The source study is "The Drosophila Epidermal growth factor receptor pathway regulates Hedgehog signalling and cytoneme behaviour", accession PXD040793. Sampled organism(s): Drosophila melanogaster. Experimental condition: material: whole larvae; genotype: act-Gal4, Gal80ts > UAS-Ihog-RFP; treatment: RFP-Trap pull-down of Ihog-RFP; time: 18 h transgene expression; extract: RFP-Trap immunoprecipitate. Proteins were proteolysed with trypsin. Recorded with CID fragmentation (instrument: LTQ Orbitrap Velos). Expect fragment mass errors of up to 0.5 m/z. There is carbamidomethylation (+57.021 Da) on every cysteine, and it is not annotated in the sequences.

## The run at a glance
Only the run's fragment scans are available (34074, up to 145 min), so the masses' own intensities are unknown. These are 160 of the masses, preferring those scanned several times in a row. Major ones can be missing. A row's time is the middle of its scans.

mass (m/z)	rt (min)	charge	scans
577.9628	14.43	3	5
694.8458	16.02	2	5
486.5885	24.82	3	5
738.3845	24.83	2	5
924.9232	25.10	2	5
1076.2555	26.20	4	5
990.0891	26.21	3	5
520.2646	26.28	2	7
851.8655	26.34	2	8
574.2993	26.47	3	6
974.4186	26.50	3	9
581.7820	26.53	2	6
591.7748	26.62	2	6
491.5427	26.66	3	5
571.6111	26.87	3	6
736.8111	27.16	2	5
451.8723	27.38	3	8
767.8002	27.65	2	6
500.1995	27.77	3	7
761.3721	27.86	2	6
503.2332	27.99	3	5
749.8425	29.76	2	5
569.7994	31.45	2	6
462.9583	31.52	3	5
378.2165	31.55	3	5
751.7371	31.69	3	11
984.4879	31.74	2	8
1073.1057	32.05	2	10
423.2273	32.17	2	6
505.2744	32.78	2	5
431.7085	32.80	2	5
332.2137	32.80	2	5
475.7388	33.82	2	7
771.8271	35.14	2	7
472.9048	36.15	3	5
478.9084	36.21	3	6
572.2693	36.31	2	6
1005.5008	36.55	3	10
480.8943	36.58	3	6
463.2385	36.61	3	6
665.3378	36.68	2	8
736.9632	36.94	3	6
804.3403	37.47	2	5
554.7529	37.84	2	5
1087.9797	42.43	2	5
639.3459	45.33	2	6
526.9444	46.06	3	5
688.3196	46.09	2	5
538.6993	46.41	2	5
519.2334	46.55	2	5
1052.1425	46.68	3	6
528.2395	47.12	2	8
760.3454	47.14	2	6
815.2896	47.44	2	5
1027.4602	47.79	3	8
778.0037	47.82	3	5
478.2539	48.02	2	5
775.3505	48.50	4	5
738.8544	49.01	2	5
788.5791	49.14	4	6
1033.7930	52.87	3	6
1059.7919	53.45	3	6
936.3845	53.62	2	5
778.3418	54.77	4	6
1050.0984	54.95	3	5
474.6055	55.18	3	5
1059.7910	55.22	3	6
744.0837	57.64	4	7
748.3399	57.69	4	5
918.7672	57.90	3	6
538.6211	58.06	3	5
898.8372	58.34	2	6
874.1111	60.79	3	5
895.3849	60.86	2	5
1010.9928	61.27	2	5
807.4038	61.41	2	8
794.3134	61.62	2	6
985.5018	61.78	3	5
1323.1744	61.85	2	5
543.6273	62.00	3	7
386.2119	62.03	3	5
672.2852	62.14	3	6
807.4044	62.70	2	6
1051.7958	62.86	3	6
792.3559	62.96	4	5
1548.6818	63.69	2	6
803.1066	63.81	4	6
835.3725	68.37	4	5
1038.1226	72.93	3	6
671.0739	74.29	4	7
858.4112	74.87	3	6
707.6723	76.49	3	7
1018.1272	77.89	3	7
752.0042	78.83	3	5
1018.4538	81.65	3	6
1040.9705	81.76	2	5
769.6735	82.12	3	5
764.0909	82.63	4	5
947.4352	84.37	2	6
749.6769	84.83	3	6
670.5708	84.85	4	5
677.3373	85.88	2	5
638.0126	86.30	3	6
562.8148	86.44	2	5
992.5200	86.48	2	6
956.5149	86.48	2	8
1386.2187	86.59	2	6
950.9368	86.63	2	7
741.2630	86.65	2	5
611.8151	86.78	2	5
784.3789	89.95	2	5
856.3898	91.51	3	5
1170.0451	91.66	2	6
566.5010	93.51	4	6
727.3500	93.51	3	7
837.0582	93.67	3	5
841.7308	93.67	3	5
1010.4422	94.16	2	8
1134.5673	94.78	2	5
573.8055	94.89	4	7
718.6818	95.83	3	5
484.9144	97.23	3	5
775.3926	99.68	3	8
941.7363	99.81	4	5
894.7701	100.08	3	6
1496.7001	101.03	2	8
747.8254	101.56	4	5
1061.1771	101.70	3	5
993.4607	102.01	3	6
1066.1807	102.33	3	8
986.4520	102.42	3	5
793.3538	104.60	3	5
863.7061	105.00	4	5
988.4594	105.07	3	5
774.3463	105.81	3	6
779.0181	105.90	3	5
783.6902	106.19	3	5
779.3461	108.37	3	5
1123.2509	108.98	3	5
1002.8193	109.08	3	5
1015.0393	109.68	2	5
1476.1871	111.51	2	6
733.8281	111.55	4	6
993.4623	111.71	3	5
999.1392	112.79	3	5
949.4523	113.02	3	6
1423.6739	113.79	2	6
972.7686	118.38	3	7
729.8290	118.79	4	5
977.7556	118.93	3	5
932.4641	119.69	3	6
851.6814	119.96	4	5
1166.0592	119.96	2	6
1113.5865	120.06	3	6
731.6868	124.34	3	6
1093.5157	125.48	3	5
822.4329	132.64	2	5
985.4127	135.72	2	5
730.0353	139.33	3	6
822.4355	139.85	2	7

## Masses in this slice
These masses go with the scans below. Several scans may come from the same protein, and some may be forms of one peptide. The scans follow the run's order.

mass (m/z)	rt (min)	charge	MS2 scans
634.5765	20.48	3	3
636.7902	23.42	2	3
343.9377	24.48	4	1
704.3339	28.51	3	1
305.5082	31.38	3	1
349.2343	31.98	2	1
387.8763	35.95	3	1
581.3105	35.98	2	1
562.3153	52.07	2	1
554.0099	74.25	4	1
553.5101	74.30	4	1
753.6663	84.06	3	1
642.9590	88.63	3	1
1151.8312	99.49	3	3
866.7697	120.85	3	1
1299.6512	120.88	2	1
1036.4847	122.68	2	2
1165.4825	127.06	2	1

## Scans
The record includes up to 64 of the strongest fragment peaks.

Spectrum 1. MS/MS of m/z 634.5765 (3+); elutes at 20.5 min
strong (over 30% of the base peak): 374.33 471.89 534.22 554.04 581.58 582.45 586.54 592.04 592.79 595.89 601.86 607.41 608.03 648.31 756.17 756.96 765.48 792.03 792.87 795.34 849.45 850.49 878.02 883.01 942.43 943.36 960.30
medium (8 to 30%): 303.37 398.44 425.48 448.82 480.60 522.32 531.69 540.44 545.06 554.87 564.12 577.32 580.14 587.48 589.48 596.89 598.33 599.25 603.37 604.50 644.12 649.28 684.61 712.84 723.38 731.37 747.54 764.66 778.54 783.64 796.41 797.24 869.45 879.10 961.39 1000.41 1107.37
Marked peaks:
y4: 374.33
y8 2+: 471.89
b9 2+: 480.60
y5: 534.22
b10 2+: 554.04
y10 2+: 564.12
y6: 648.31
y6 iso1: 649.28
y12 2+: 712.84
b13 2+: 764.66
y14 2+: 792.03
y7: 795.34
y7 iso1: 796.41
y15 2+: 849.45
y16 2+: 878.02
y8: 942.43
b9: 960.30
b9 iso1: 961.39
b10: 1107.37
Proposed peptide: M[+15.9949]GDASHCGQFM[+15.9949]NCAAGR
Certainty: very strong, 99%

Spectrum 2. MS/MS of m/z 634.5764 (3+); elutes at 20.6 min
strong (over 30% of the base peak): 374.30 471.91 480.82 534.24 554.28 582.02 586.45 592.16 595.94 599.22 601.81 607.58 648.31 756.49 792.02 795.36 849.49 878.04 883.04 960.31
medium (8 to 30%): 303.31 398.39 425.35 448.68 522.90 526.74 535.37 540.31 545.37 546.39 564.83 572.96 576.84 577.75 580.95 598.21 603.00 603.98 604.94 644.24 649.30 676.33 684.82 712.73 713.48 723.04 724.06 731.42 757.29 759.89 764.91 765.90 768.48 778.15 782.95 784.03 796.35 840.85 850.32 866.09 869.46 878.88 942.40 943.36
Same precursor as scan 1 and at about the same time. The peaks in common include that scan's y6, y7, y8, y8 2+, y12 2+, y14 2+, y15 2+ and y16 2+.
Marked peaks:
y3: 303.31
y4: 374.30
y8 2+: 471.91
b9 2+: 480.82
y5: 534.24
y5 iso1: 535.37
b10-H2O 2+: 545.37
b10 2+: 554.28
y11 2+: 644.24
y6: 648.31
y6 iso1: 649.30
b12 2+: 684.82
y12 2+: 712.73
y13 2+: 756.49
b13 2+: 764.91
y14 2+: 792.02
y7: 795.36
y7 iso1: 796.35
y15 2+: 849.49
y16 2+: 878.04
y8: 942.40
y8 iso1: 943.36
b9: 960.31
Proposed peptide: M[+15.9949]GDASHCGQFM[+15.9949]NCAAGR
Certainty: very strong, 99%

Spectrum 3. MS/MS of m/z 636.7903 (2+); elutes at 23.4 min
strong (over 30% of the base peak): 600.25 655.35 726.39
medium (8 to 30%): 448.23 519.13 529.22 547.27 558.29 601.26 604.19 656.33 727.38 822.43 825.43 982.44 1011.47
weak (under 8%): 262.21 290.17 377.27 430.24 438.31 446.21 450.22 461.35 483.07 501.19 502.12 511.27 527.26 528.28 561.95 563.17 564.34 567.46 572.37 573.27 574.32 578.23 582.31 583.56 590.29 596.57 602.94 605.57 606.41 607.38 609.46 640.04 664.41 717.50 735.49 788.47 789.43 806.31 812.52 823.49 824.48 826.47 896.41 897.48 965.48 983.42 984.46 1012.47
Marked peaks:
b2: 262.21
y2-NH3: 290.17
b3: 377.27
b4-H2O: 430.24
b4: 448.23
y4: 461.35
a5: 519.13
b5-H2O: 529.22
b5: 547.27
y5: 558.29
a6: 590.29
b6-H2O: 600.25
b6-H2O iso1: 601.26
y6: 655.35
y6 iso1: 656.33
y7: 726.39
y7 iso1: 727.38
b8: 812.52
y8: 825.43
y8 iso1: 826.47
y9: 896.41
y9 iso1: 897.48
y10: 1011.47
y10 iso1: 1012.47
Proposed peptide: TCDAVAPPPGCK
Certainty: very strong, 99%

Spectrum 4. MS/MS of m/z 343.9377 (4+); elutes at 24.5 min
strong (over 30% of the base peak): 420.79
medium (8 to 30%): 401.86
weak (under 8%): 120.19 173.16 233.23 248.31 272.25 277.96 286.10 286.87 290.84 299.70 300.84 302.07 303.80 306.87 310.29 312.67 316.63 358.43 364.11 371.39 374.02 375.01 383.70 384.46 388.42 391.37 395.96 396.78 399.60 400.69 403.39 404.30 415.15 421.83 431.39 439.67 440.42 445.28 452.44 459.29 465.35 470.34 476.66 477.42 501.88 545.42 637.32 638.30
Marked peaks:
y2: 272.25
y5 2+: 299.70
y10 3+: 401.86
y11 3+: 420.79
y8 2+: 465.35
b9 2+: 501.88
y9 2+: 545.42
Proposed peptide: IGLCHGHQVVPR
Certainty: very strong, 99%

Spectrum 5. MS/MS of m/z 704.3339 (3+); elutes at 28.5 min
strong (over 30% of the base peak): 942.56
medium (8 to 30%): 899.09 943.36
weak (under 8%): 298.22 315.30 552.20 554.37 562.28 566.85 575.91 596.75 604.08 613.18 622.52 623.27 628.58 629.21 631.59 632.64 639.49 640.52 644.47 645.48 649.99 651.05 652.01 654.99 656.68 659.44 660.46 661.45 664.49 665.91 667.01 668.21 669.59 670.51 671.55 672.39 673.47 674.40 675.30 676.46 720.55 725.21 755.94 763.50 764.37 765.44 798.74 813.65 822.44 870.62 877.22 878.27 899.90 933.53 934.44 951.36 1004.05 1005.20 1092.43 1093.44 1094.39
Marked peaks:
b3: 315.30
b7: 672.39
y15 2+: 720.55
y16 2+: 755.94
y18 2+: 870.62
y19 2+: 899.09
y20 2+: 942.56
Proposed peptide: NISGNDAGANAGSASVQSPTHR
Certainty: strong, 90%

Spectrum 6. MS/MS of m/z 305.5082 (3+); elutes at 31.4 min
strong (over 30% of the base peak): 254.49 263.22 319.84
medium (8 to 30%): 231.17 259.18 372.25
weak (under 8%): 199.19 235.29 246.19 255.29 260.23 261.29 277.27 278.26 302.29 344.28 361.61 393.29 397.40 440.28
Marked peaks:
b2-H2O: 259.18
y4 2+: 263.22
b2: 277.27
y5 2+: 319.84
b3-H2O: 372.25
y6 2+: 393.29
Proposed peptide: EFLQHIK
Certainty: very strong, 99%

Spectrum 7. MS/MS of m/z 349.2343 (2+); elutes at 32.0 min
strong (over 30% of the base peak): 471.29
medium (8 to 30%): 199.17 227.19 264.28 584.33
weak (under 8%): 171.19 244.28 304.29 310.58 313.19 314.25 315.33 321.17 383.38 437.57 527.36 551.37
Marked peaks:
a2: 199.17
b2: 227.19
y3: 315.33
y5: 471.29
b6: 551.37
y6: 584.33
Proposed peptide: ILGVAPK
Certainty: very strong, 99%

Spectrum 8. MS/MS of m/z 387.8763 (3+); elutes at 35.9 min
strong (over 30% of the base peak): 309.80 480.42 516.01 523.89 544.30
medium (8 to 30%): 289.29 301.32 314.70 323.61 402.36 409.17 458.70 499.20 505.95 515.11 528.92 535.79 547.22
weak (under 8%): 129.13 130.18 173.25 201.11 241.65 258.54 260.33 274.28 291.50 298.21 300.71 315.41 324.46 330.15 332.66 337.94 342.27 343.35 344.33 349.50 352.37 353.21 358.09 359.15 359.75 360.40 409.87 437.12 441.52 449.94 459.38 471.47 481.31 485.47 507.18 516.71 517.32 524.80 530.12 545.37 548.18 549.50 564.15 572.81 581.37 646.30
Marked peaks:
y2: 289.29
b5-H2O 2+: 314.70
b5 2+: 323.61
y3: 402.36
y4-NH3: 499.20
y4: 516.01
b4: 547.22
b4 iso1: 548.18
b5: 646.30
Proposed peptide: QRDFVNINR
Certainty: strong, 95%

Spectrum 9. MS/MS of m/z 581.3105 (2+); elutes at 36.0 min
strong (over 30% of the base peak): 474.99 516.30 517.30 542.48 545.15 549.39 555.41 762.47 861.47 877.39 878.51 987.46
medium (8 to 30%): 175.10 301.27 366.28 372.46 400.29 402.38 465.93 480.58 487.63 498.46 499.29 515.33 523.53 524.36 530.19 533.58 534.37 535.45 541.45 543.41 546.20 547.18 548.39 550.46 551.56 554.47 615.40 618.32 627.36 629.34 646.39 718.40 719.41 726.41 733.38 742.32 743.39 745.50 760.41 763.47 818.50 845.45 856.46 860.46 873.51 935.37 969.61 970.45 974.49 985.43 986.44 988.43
Same neutral mass as scan 8, in a different charge state and at about the same time. The peaks in common include that scan's b5, y3 and y4.
Marked peaks:
y1: 175.10
b3: 400.29
y3: 402.38
y4-NH3: 499.29
y4: 516.30
y4 iso1: 517.30
y5: 615.40
b5-NH3: 629.34
b5: 646.39
b6-H2O: 742.32
b6-NH3: 743.39
b6: 760.41
y6: 762.47
y6 iso1: 763.47
b7-NH3: 856.46
y7-NH3: 860.46
b7: 873.51
y7: 877.39
y7 iso1: 878.51
b8-H2O: 969.61
b8: 987.46
b8 iso1: 988.43
Proposed peptide: QRDFVNINR
Certainty: very strong, 99%

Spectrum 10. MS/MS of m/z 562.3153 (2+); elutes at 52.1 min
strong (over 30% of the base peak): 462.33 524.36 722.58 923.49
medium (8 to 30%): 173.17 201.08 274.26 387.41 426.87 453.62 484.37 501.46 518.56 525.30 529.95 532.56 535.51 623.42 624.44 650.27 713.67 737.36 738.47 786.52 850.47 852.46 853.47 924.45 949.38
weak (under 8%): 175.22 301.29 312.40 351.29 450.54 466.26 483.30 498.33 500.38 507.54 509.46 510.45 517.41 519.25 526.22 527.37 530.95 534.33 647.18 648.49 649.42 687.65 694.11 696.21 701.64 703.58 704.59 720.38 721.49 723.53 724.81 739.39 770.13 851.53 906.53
Marked peaks:
a2: 173.17
y1: 175.22
b2: 201.08
y2: 274.26
y5 2+: 312.40
y3: 387.41
y7 2+: 426.87
y8 2+: 462.33
b5-H2O: 483.30
y4: 524.36
y4 iso1: 525.30
y5: 623.42
y5 iso1: 624.44
y6-NH3: 721.49
b7: 737.36
y6: 738.47
y6 iso1: 739.39
b8: 850.47
b8 iso1: 851.53
y7: 852.46
y7 iso1: 853.47
y8-NH3: 906.53
y8: 923.49
y8 iso1: 924.45
Proposed peptide: SLANDVHIVR
Certainty: very strong, 99%

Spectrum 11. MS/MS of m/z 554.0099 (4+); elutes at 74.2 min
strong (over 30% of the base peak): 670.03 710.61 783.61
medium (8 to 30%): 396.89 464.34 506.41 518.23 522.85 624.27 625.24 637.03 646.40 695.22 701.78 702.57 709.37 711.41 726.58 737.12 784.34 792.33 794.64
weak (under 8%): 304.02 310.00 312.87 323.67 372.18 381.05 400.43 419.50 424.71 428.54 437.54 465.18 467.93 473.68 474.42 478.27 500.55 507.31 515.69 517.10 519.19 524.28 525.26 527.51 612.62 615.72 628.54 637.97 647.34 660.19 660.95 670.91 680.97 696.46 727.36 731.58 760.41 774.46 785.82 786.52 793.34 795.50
Marked peaks:
y6 2+: 396.89
y3: 464.34
y3 iso1: 465.18
b12 3+: 506.41
y12 3+: 522.85
y4: 624.27
y4 iso1: 625.24
b5: 646.40
b5 iso1: 647.34
y10 2+: 670.03
y5: 695.22
b11 2+: 710.61
y11 2+: 726.58
b6: 760.41
y12 2+: 783.61
y6: 792.33
y6 iso1: 793.34
b13 2+: 794.64
Proposed peptide: QRDFVNINREFPACCER via the M+2 peak
Certainty: moderate, 70%
Close rivals: QRDFVNIN[+0.9840]REFPACCER via the M+1 peak, very weak, 20%; QRDFVN[+0.9840]INREFPACCER via the M+1 peak, very weak, 5%
Either deamidation, or the instrument picked a heavier isotope.

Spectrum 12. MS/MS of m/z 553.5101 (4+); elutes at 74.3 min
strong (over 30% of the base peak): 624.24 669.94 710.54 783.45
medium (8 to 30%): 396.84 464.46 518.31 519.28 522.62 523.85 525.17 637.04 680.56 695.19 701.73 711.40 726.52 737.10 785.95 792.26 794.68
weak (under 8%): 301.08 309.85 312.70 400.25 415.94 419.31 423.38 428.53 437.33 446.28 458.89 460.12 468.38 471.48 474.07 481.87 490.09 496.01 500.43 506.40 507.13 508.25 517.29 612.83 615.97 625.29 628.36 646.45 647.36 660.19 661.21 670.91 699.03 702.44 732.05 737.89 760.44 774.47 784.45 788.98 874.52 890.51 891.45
Against scan 9, this peptide measures about 1049.40 Da heavier. Shared peaks include scan 9's b3, b5 and b6.
Marked peaks:
y6 2+: 396.84
b3: 400.25
y12 3+: 522.62
y9 2+: 612.83
y4: 624.24
y4 iso1: 625.29
b5: 646.45
y10 2+: 669.94
y5: 695.19
b11 2+: 710.54
y11 2+: 726.52
b6: 760.44
y12 2+: 783.45
y6: 792.26
b13 2+: 794.68
Proposed peptide: QRDFVNINREFPACCER
Certainty: very strong, 99%

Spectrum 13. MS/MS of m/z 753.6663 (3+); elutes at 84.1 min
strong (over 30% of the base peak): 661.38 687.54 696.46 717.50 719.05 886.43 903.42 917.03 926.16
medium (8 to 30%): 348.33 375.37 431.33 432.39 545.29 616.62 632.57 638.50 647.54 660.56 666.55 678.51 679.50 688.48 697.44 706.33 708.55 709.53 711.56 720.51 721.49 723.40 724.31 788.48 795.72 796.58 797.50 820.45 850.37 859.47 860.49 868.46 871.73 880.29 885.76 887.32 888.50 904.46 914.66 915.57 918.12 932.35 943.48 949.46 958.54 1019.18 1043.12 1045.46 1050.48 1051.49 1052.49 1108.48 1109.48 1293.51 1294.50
Marked peaks:
y4: 431.33
y6: 660.56
y12 2+: 687.54
b13-H2O 2+: 711.56
b13 2+: 720.51
b7: 723.40
y7: 820.45
b8-H2O or y15-H2O 2+: 868.46
b8: 886.43
b8 iso1: 887.32
y16-H2O 2+: 917.03
y16 2+: 926.16
b17 2+: 943.48
y8: 949.46
b19 2+: 1043.12
Proposed peptide: STGYPCGYPIDVECTQGQAR
Certainty: strong, 90%

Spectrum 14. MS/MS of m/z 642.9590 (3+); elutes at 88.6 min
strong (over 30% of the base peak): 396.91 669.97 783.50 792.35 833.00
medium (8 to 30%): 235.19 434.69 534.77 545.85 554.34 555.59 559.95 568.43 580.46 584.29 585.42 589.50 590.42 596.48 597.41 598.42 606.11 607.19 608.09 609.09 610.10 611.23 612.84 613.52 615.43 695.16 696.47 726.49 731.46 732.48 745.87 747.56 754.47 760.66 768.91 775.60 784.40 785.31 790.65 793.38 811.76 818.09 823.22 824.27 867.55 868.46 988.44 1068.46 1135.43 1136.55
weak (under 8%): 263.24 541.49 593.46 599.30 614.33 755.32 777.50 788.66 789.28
Compared with scan 12, this peptide measures about 284.16 Da lighter. The peaks in common include scan 12's y5, y6, y6 2+, y9 2+, y10 2+, y11 2+ and y12 2+. Shifted by that mass, divided by the ion's charge: that scan's b11 2+ to 568.43 (b9 2+ here).
Marked peaks:
a2: 235.19
b2: 263.24
y6 2+: 396.91
y8 2+: 534.77
b9 2+: 568.43
b5: 589.50
y4-NH3: 607.19
y9 2+: 612.84
y10 2+: 669.97
y5: 695.16
y11 2+: 726.49
y12 2+: 783.50
y6: 792.35
y6 iso1: 793.38
y13 2+: 833.00
b8: 988.44
y8: 1068.46
b9: 1135.43
b9 iso1: 1136.55
Proposed peptide: DFVNINREFPACCER
Certainty: very strong, 99%

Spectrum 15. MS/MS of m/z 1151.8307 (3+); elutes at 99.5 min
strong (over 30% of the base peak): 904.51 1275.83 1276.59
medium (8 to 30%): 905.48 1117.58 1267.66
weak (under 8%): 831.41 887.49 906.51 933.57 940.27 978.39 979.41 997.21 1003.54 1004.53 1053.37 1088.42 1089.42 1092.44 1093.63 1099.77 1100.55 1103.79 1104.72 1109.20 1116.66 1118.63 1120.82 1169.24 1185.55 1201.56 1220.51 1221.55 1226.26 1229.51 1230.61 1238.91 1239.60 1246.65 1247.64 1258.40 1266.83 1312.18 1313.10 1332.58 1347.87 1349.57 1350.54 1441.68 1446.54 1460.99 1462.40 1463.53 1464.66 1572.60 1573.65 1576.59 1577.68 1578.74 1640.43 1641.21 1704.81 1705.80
Marked peaks:
y8: 904.51
y8 iso1: 905.48
b9: 978.39
b9 iso1: 979.41
y9: 1003.54
y9 iso1: 1004.53
y10: 1117.58
y10 iso1: 1118.63
b21 2+: 1226.26
y21 2+: 1238.91
y11: 1246.65
y11 iso1: 1247.64
b22 2+: 1275.83
b14: 1576.59
b14 iso1: 1577.68
b29 2+: 1640.43
Proposed peptide: IGCGEDQAFNQELNQCDDIENVPNCSSAIR
Certainty: strong, 90%

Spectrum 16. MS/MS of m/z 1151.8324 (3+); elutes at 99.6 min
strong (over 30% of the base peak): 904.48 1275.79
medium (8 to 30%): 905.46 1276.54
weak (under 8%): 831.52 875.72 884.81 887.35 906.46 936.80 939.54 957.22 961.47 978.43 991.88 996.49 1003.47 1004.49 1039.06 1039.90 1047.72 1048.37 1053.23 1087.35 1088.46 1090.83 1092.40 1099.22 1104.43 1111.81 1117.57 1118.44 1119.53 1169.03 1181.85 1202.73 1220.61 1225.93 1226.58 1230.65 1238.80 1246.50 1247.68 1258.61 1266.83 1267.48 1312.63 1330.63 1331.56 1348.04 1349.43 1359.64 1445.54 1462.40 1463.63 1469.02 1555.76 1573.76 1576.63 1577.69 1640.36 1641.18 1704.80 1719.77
Same precursor as scan 15 and at about the same time. Shared peaks include that scan's b9, b14, b22 2+, b29 2+, y8, y9, y11 and y21 2+.
Marked peaks:
y8: 904.48
y8 iso1: 905.46
b9: 978.43
y9: 1003.47
y9 iso1: 1004.49
b19 2+: 1104.43
b11: 1220.61
y21 2+: 1238.80
y11: 1246.50
y11 iso1: 1247.68
b22 2+: 1275.79
y23 2+: 1348.04
b12: 1349.43
b14: 1576.63
b14 iso1: 1577.69
b29 2+: 1640.36
Proposed peptide: IGCGEDQAFNQELNQCDDIENVPNCSSAIR
Certainty: very strong, 99%

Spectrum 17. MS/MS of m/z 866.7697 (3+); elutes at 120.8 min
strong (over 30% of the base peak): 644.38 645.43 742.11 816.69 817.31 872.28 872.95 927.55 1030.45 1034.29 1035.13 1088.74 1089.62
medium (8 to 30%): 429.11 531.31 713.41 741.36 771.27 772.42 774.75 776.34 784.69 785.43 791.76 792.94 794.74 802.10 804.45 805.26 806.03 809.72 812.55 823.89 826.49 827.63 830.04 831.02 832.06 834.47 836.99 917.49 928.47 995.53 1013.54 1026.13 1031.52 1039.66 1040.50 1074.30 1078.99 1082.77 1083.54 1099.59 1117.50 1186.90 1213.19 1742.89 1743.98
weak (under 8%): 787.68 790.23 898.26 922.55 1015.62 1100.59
Marked peaks:
y4: 531.31
y5: 644.38
y5 iso1: 645.43
y14 2+ or y6-H2O: 741.36
b7: 804.45
b16-H2O 2+: 827.63
b17 2+: 872.28
y17 2+: 898.26
b8: 917.49
y8: 927.55
y8 iso1: 928.47
b9-NH3: 1013.54
b9: 1030.45
b9 iso1: 1031.52
b20 2+: 1034.29
y9: 1040.50
b21-H2O 2+: 1074.30
b10-H2O: 1099.59
b10: 1117.50
b17: 1742.89
Proposed peptide: CVLDTNTILSPGETGLAPDLPCVR
Certainty: strong, 90%

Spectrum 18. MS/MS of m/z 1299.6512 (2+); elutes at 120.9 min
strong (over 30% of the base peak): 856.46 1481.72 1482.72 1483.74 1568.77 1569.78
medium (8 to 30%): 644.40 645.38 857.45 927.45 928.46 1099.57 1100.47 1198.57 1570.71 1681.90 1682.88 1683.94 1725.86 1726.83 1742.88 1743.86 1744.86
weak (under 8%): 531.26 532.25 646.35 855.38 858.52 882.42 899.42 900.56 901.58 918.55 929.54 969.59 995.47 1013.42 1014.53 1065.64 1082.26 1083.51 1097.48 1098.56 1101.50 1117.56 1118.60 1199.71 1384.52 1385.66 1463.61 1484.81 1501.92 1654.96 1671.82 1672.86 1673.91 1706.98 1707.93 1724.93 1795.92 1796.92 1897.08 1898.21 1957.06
The same neutral mass as scan 17, in a different charge state and at about the same time. Recurring here: that scan's b10, b17, y4, y5 and y8.
Marked peaks:
y4: 531.26
y5: 644.40
y5 iso1: 645.38
y7: 856.46
b8-H2O: 899.42
y8: 927.45
y8 iso1: 928.46
b9-NH3: 1013.42
b9-NH3 iso1: 1014.53
y10: 1097.48
b10-H2O: 1099.57
b10-NH3: 1100.47
b10-NH3 iso1: 1101.50
b10: 1117.56
b10 iso1: 1118.60
y11: 1198.57
y11 iso1: 1199.71
y14: 1481.72
y15: 1568.77
b16: 1671.82
y16: 1681.90
b17-H2O: 1724.93
b17-NH3: 1725.86
b17-NH3 iso1: 1726.83
b17: 1742.88
Proposed peptide: CVLDTNTILSPGETGLAPDLPCVR
Certainty: strong, 90%

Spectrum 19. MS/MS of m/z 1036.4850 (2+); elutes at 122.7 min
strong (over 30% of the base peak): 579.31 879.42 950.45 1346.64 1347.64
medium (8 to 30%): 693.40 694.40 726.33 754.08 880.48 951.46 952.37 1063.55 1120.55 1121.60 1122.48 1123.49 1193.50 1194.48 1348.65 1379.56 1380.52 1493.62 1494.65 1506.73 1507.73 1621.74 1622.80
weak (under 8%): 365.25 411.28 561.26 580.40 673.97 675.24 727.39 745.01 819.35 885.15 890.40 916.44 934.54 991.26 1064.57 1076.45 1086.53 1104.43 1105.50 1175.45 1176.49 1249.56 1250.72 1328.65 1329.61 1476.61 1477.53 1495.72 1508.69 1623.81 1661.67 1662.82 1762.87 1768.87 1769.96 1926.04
Marked peaks:
y3: 411.28
y5-H2O: 561.26
y5: 579.31
y5 iso1: 580.40
y12 2+: 673.97
y6-H2O: 675.24
y6: 693.40
y6 iso1: 694.40
b6: 726.33
b6 iso1: 727.39
y13-H2O 2+: 745.01
y13 2+: 754.08
y7: 879.42
y7 iso1: 880.48
y15 2+: 885.15
y8: 950.45
y8 iso1: 951.46
b8: 952.37
b9-H2O: 991.26
y9: 1063.55
y9 iso1: 1064.57
b10-H2O: 1104.43
b10-H2O iso1: 1105.50
y10: 1120.55
y10 iso1: 1121.60
b10: 1122.48
b10 iso1: 1123.49
b11-H2O: 1175.45
b11: 1193.50
b11 iso1: 1194.48
y11: 1249.56
y11 iso1: 1250.72
y12-H2O: 1328.65
y12-NH3: 1329.61
y12: 1346.64
y12 iso1: 1347.64
b12: 1379.56
b12 iso1: 1380.52
b13-NH3: 1476.61
b13-NH3 iso1: 1477.53
b13: 1493.62
b13 iso1: 1494.65
y13: 1506.73
y13 iso1: 1507.73
y14: 1621.74
y14 iso1: 1622.80
b15: 1661.67
b15 iso1: 1662.82
b16: 1762.87
y15: 1768.87
y15 iso1: 1769.96
Proposed peptide: GFVFDCPEGLAWNPATYK
Certainty: very strong, 99%

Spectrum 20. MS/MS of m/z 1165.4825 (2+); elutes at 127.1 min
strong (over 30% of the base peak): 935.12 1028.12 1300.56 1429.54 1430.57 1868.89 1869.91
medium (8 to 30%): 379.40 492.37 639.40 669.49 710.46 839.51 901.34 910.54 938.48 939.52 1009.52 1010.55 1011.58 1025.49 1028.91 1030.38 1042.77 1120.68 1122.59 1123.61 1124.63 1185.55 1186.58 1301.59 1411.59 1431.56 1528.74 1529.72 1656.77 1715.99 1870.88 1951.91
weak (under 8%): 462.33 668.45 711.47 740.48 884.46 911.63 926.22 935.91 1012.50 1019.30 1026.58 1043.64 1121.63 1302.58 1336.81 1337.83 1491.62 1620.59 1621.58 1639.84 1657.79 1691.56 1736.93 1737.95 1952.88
Marked peaks:
y3: 379.40
b3: 462.33
y4: 492.37
y5: 639.40
y6: 710.46
y6 iso1: 711.47
y7: 839.51
b7-NH3: 884.46
b7: 901.34
y8: 910.54
y8 iso1: 911.63
y16 2+: 935.12
y9: 1025.49
y9 iso1: 1026.58
y17 2+: 1028.12
b8: 1030.38
y10: 1185.55
y10 iso1: 1186.58
y11: 1300.56
y11 iso1: 1301.59
y12-H2O: 1411.59
y12: 1429.54
y12 iso1: 1430.57
b12: 1491.62
y13: 1528.74
y13 iso1: 1529.72
b13: 1620.59
b13 iso1: 1621.58
y14-NH3: 1639.84
y14: 1656.77
y14 iso1: 1657.79
b14: 1691.56
y16: 1868.89
y16 iso1: 1869.91
b16: 1951.91
b16 iso1: 1952.88
Proposed peptide: CDWPDQVEDCDAEAFLGFR
Certainty: very strong, 99%

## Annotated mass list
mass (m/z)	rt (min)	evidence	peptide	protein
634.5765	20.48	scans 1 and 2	M[+15.9949]GDASHCGQFM[+15.9949]NCAAGR	obst-E
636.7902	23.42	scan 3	TCDAVAPPPGCK	GEO09033p1 (Q9VYV6)
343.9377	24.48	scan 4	IGLCHGHQVVPR	Vps29
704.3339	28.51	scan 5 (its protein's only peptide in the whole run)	NISGNDAGANAGSASVQSPTHR	par-1 (rests on one peptide)
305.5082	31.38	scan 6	EFLQHIK	blw
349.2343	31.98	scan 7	ILGVAPK	blw
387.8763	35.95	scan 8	QRDFVNINR	GEO09033p1 (Q9VYV6)
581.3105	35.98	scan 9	QRDFVNINR	GEO09033p1 (Q9VYV6)
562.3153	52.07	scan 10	SLANDVHIVR	Vps29
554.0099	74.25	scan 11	QRDFVNINREFPACCER via the M+2 peak (uncertain)	GEO09033p1 (Q9VYV6)
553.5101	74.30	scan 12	QRDFVNINREFPACCER	GEO09033p1 (Q9VYV6)
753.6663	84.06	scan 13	STGYPCGYPIDVECTQGQAR	obst-E
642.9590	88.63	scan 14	DFVNINREFPACCER	GEO09033p1 (Q9VYV6)
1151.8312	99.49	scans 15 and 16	IGCGEDQAFNQELNQCDDIENVPNCSSAIR	obst-E
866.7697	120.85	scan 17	CVLDTNTILSPGETGLAPDLPCVR	GEO09033p1 (Q9VYV6)
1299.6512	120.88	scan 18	CVLDTNTILSPGETGLAPDLPCVR	GEO09033p1 (Q9VYV6)
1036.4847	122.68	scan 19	GFVFDCPEGLAWNPATYK	obst-E
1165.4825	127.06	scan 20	CDWPDQVEDCDAEAFLGFR	obst-E

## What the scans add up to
- Scans 1, 2, 13, 15, 16, 19 and 20: 5 peptides of Isoform A of Protein obstructor-E (obst-E, Q9VMM6-2). These scans cover residues 65-84, 103-156 and 197-226 of its 242 residues.
- Scans 3, 8, 9, 11, 12, 14, 17 and 18: 5 peptides of GEO09033p1 (BcDNA:LP01642, Q9VYV6). These scans cover residues 42-65 and 78-106 of its 114 residues.
- Scans 4 and 10: 2 peptides of Vacuolar protein sorting-associated protein 29 (Vps29, Q9VPX5). These scans cover residues 51-60 and 82-93 of its 182 residues.
- Scans 6 and 7: 2 peptides of ATP synthase subunit alpha, mitochondrial (blw, P35381). These scans cover residues 58-64 and 509-515 of its 552 residues.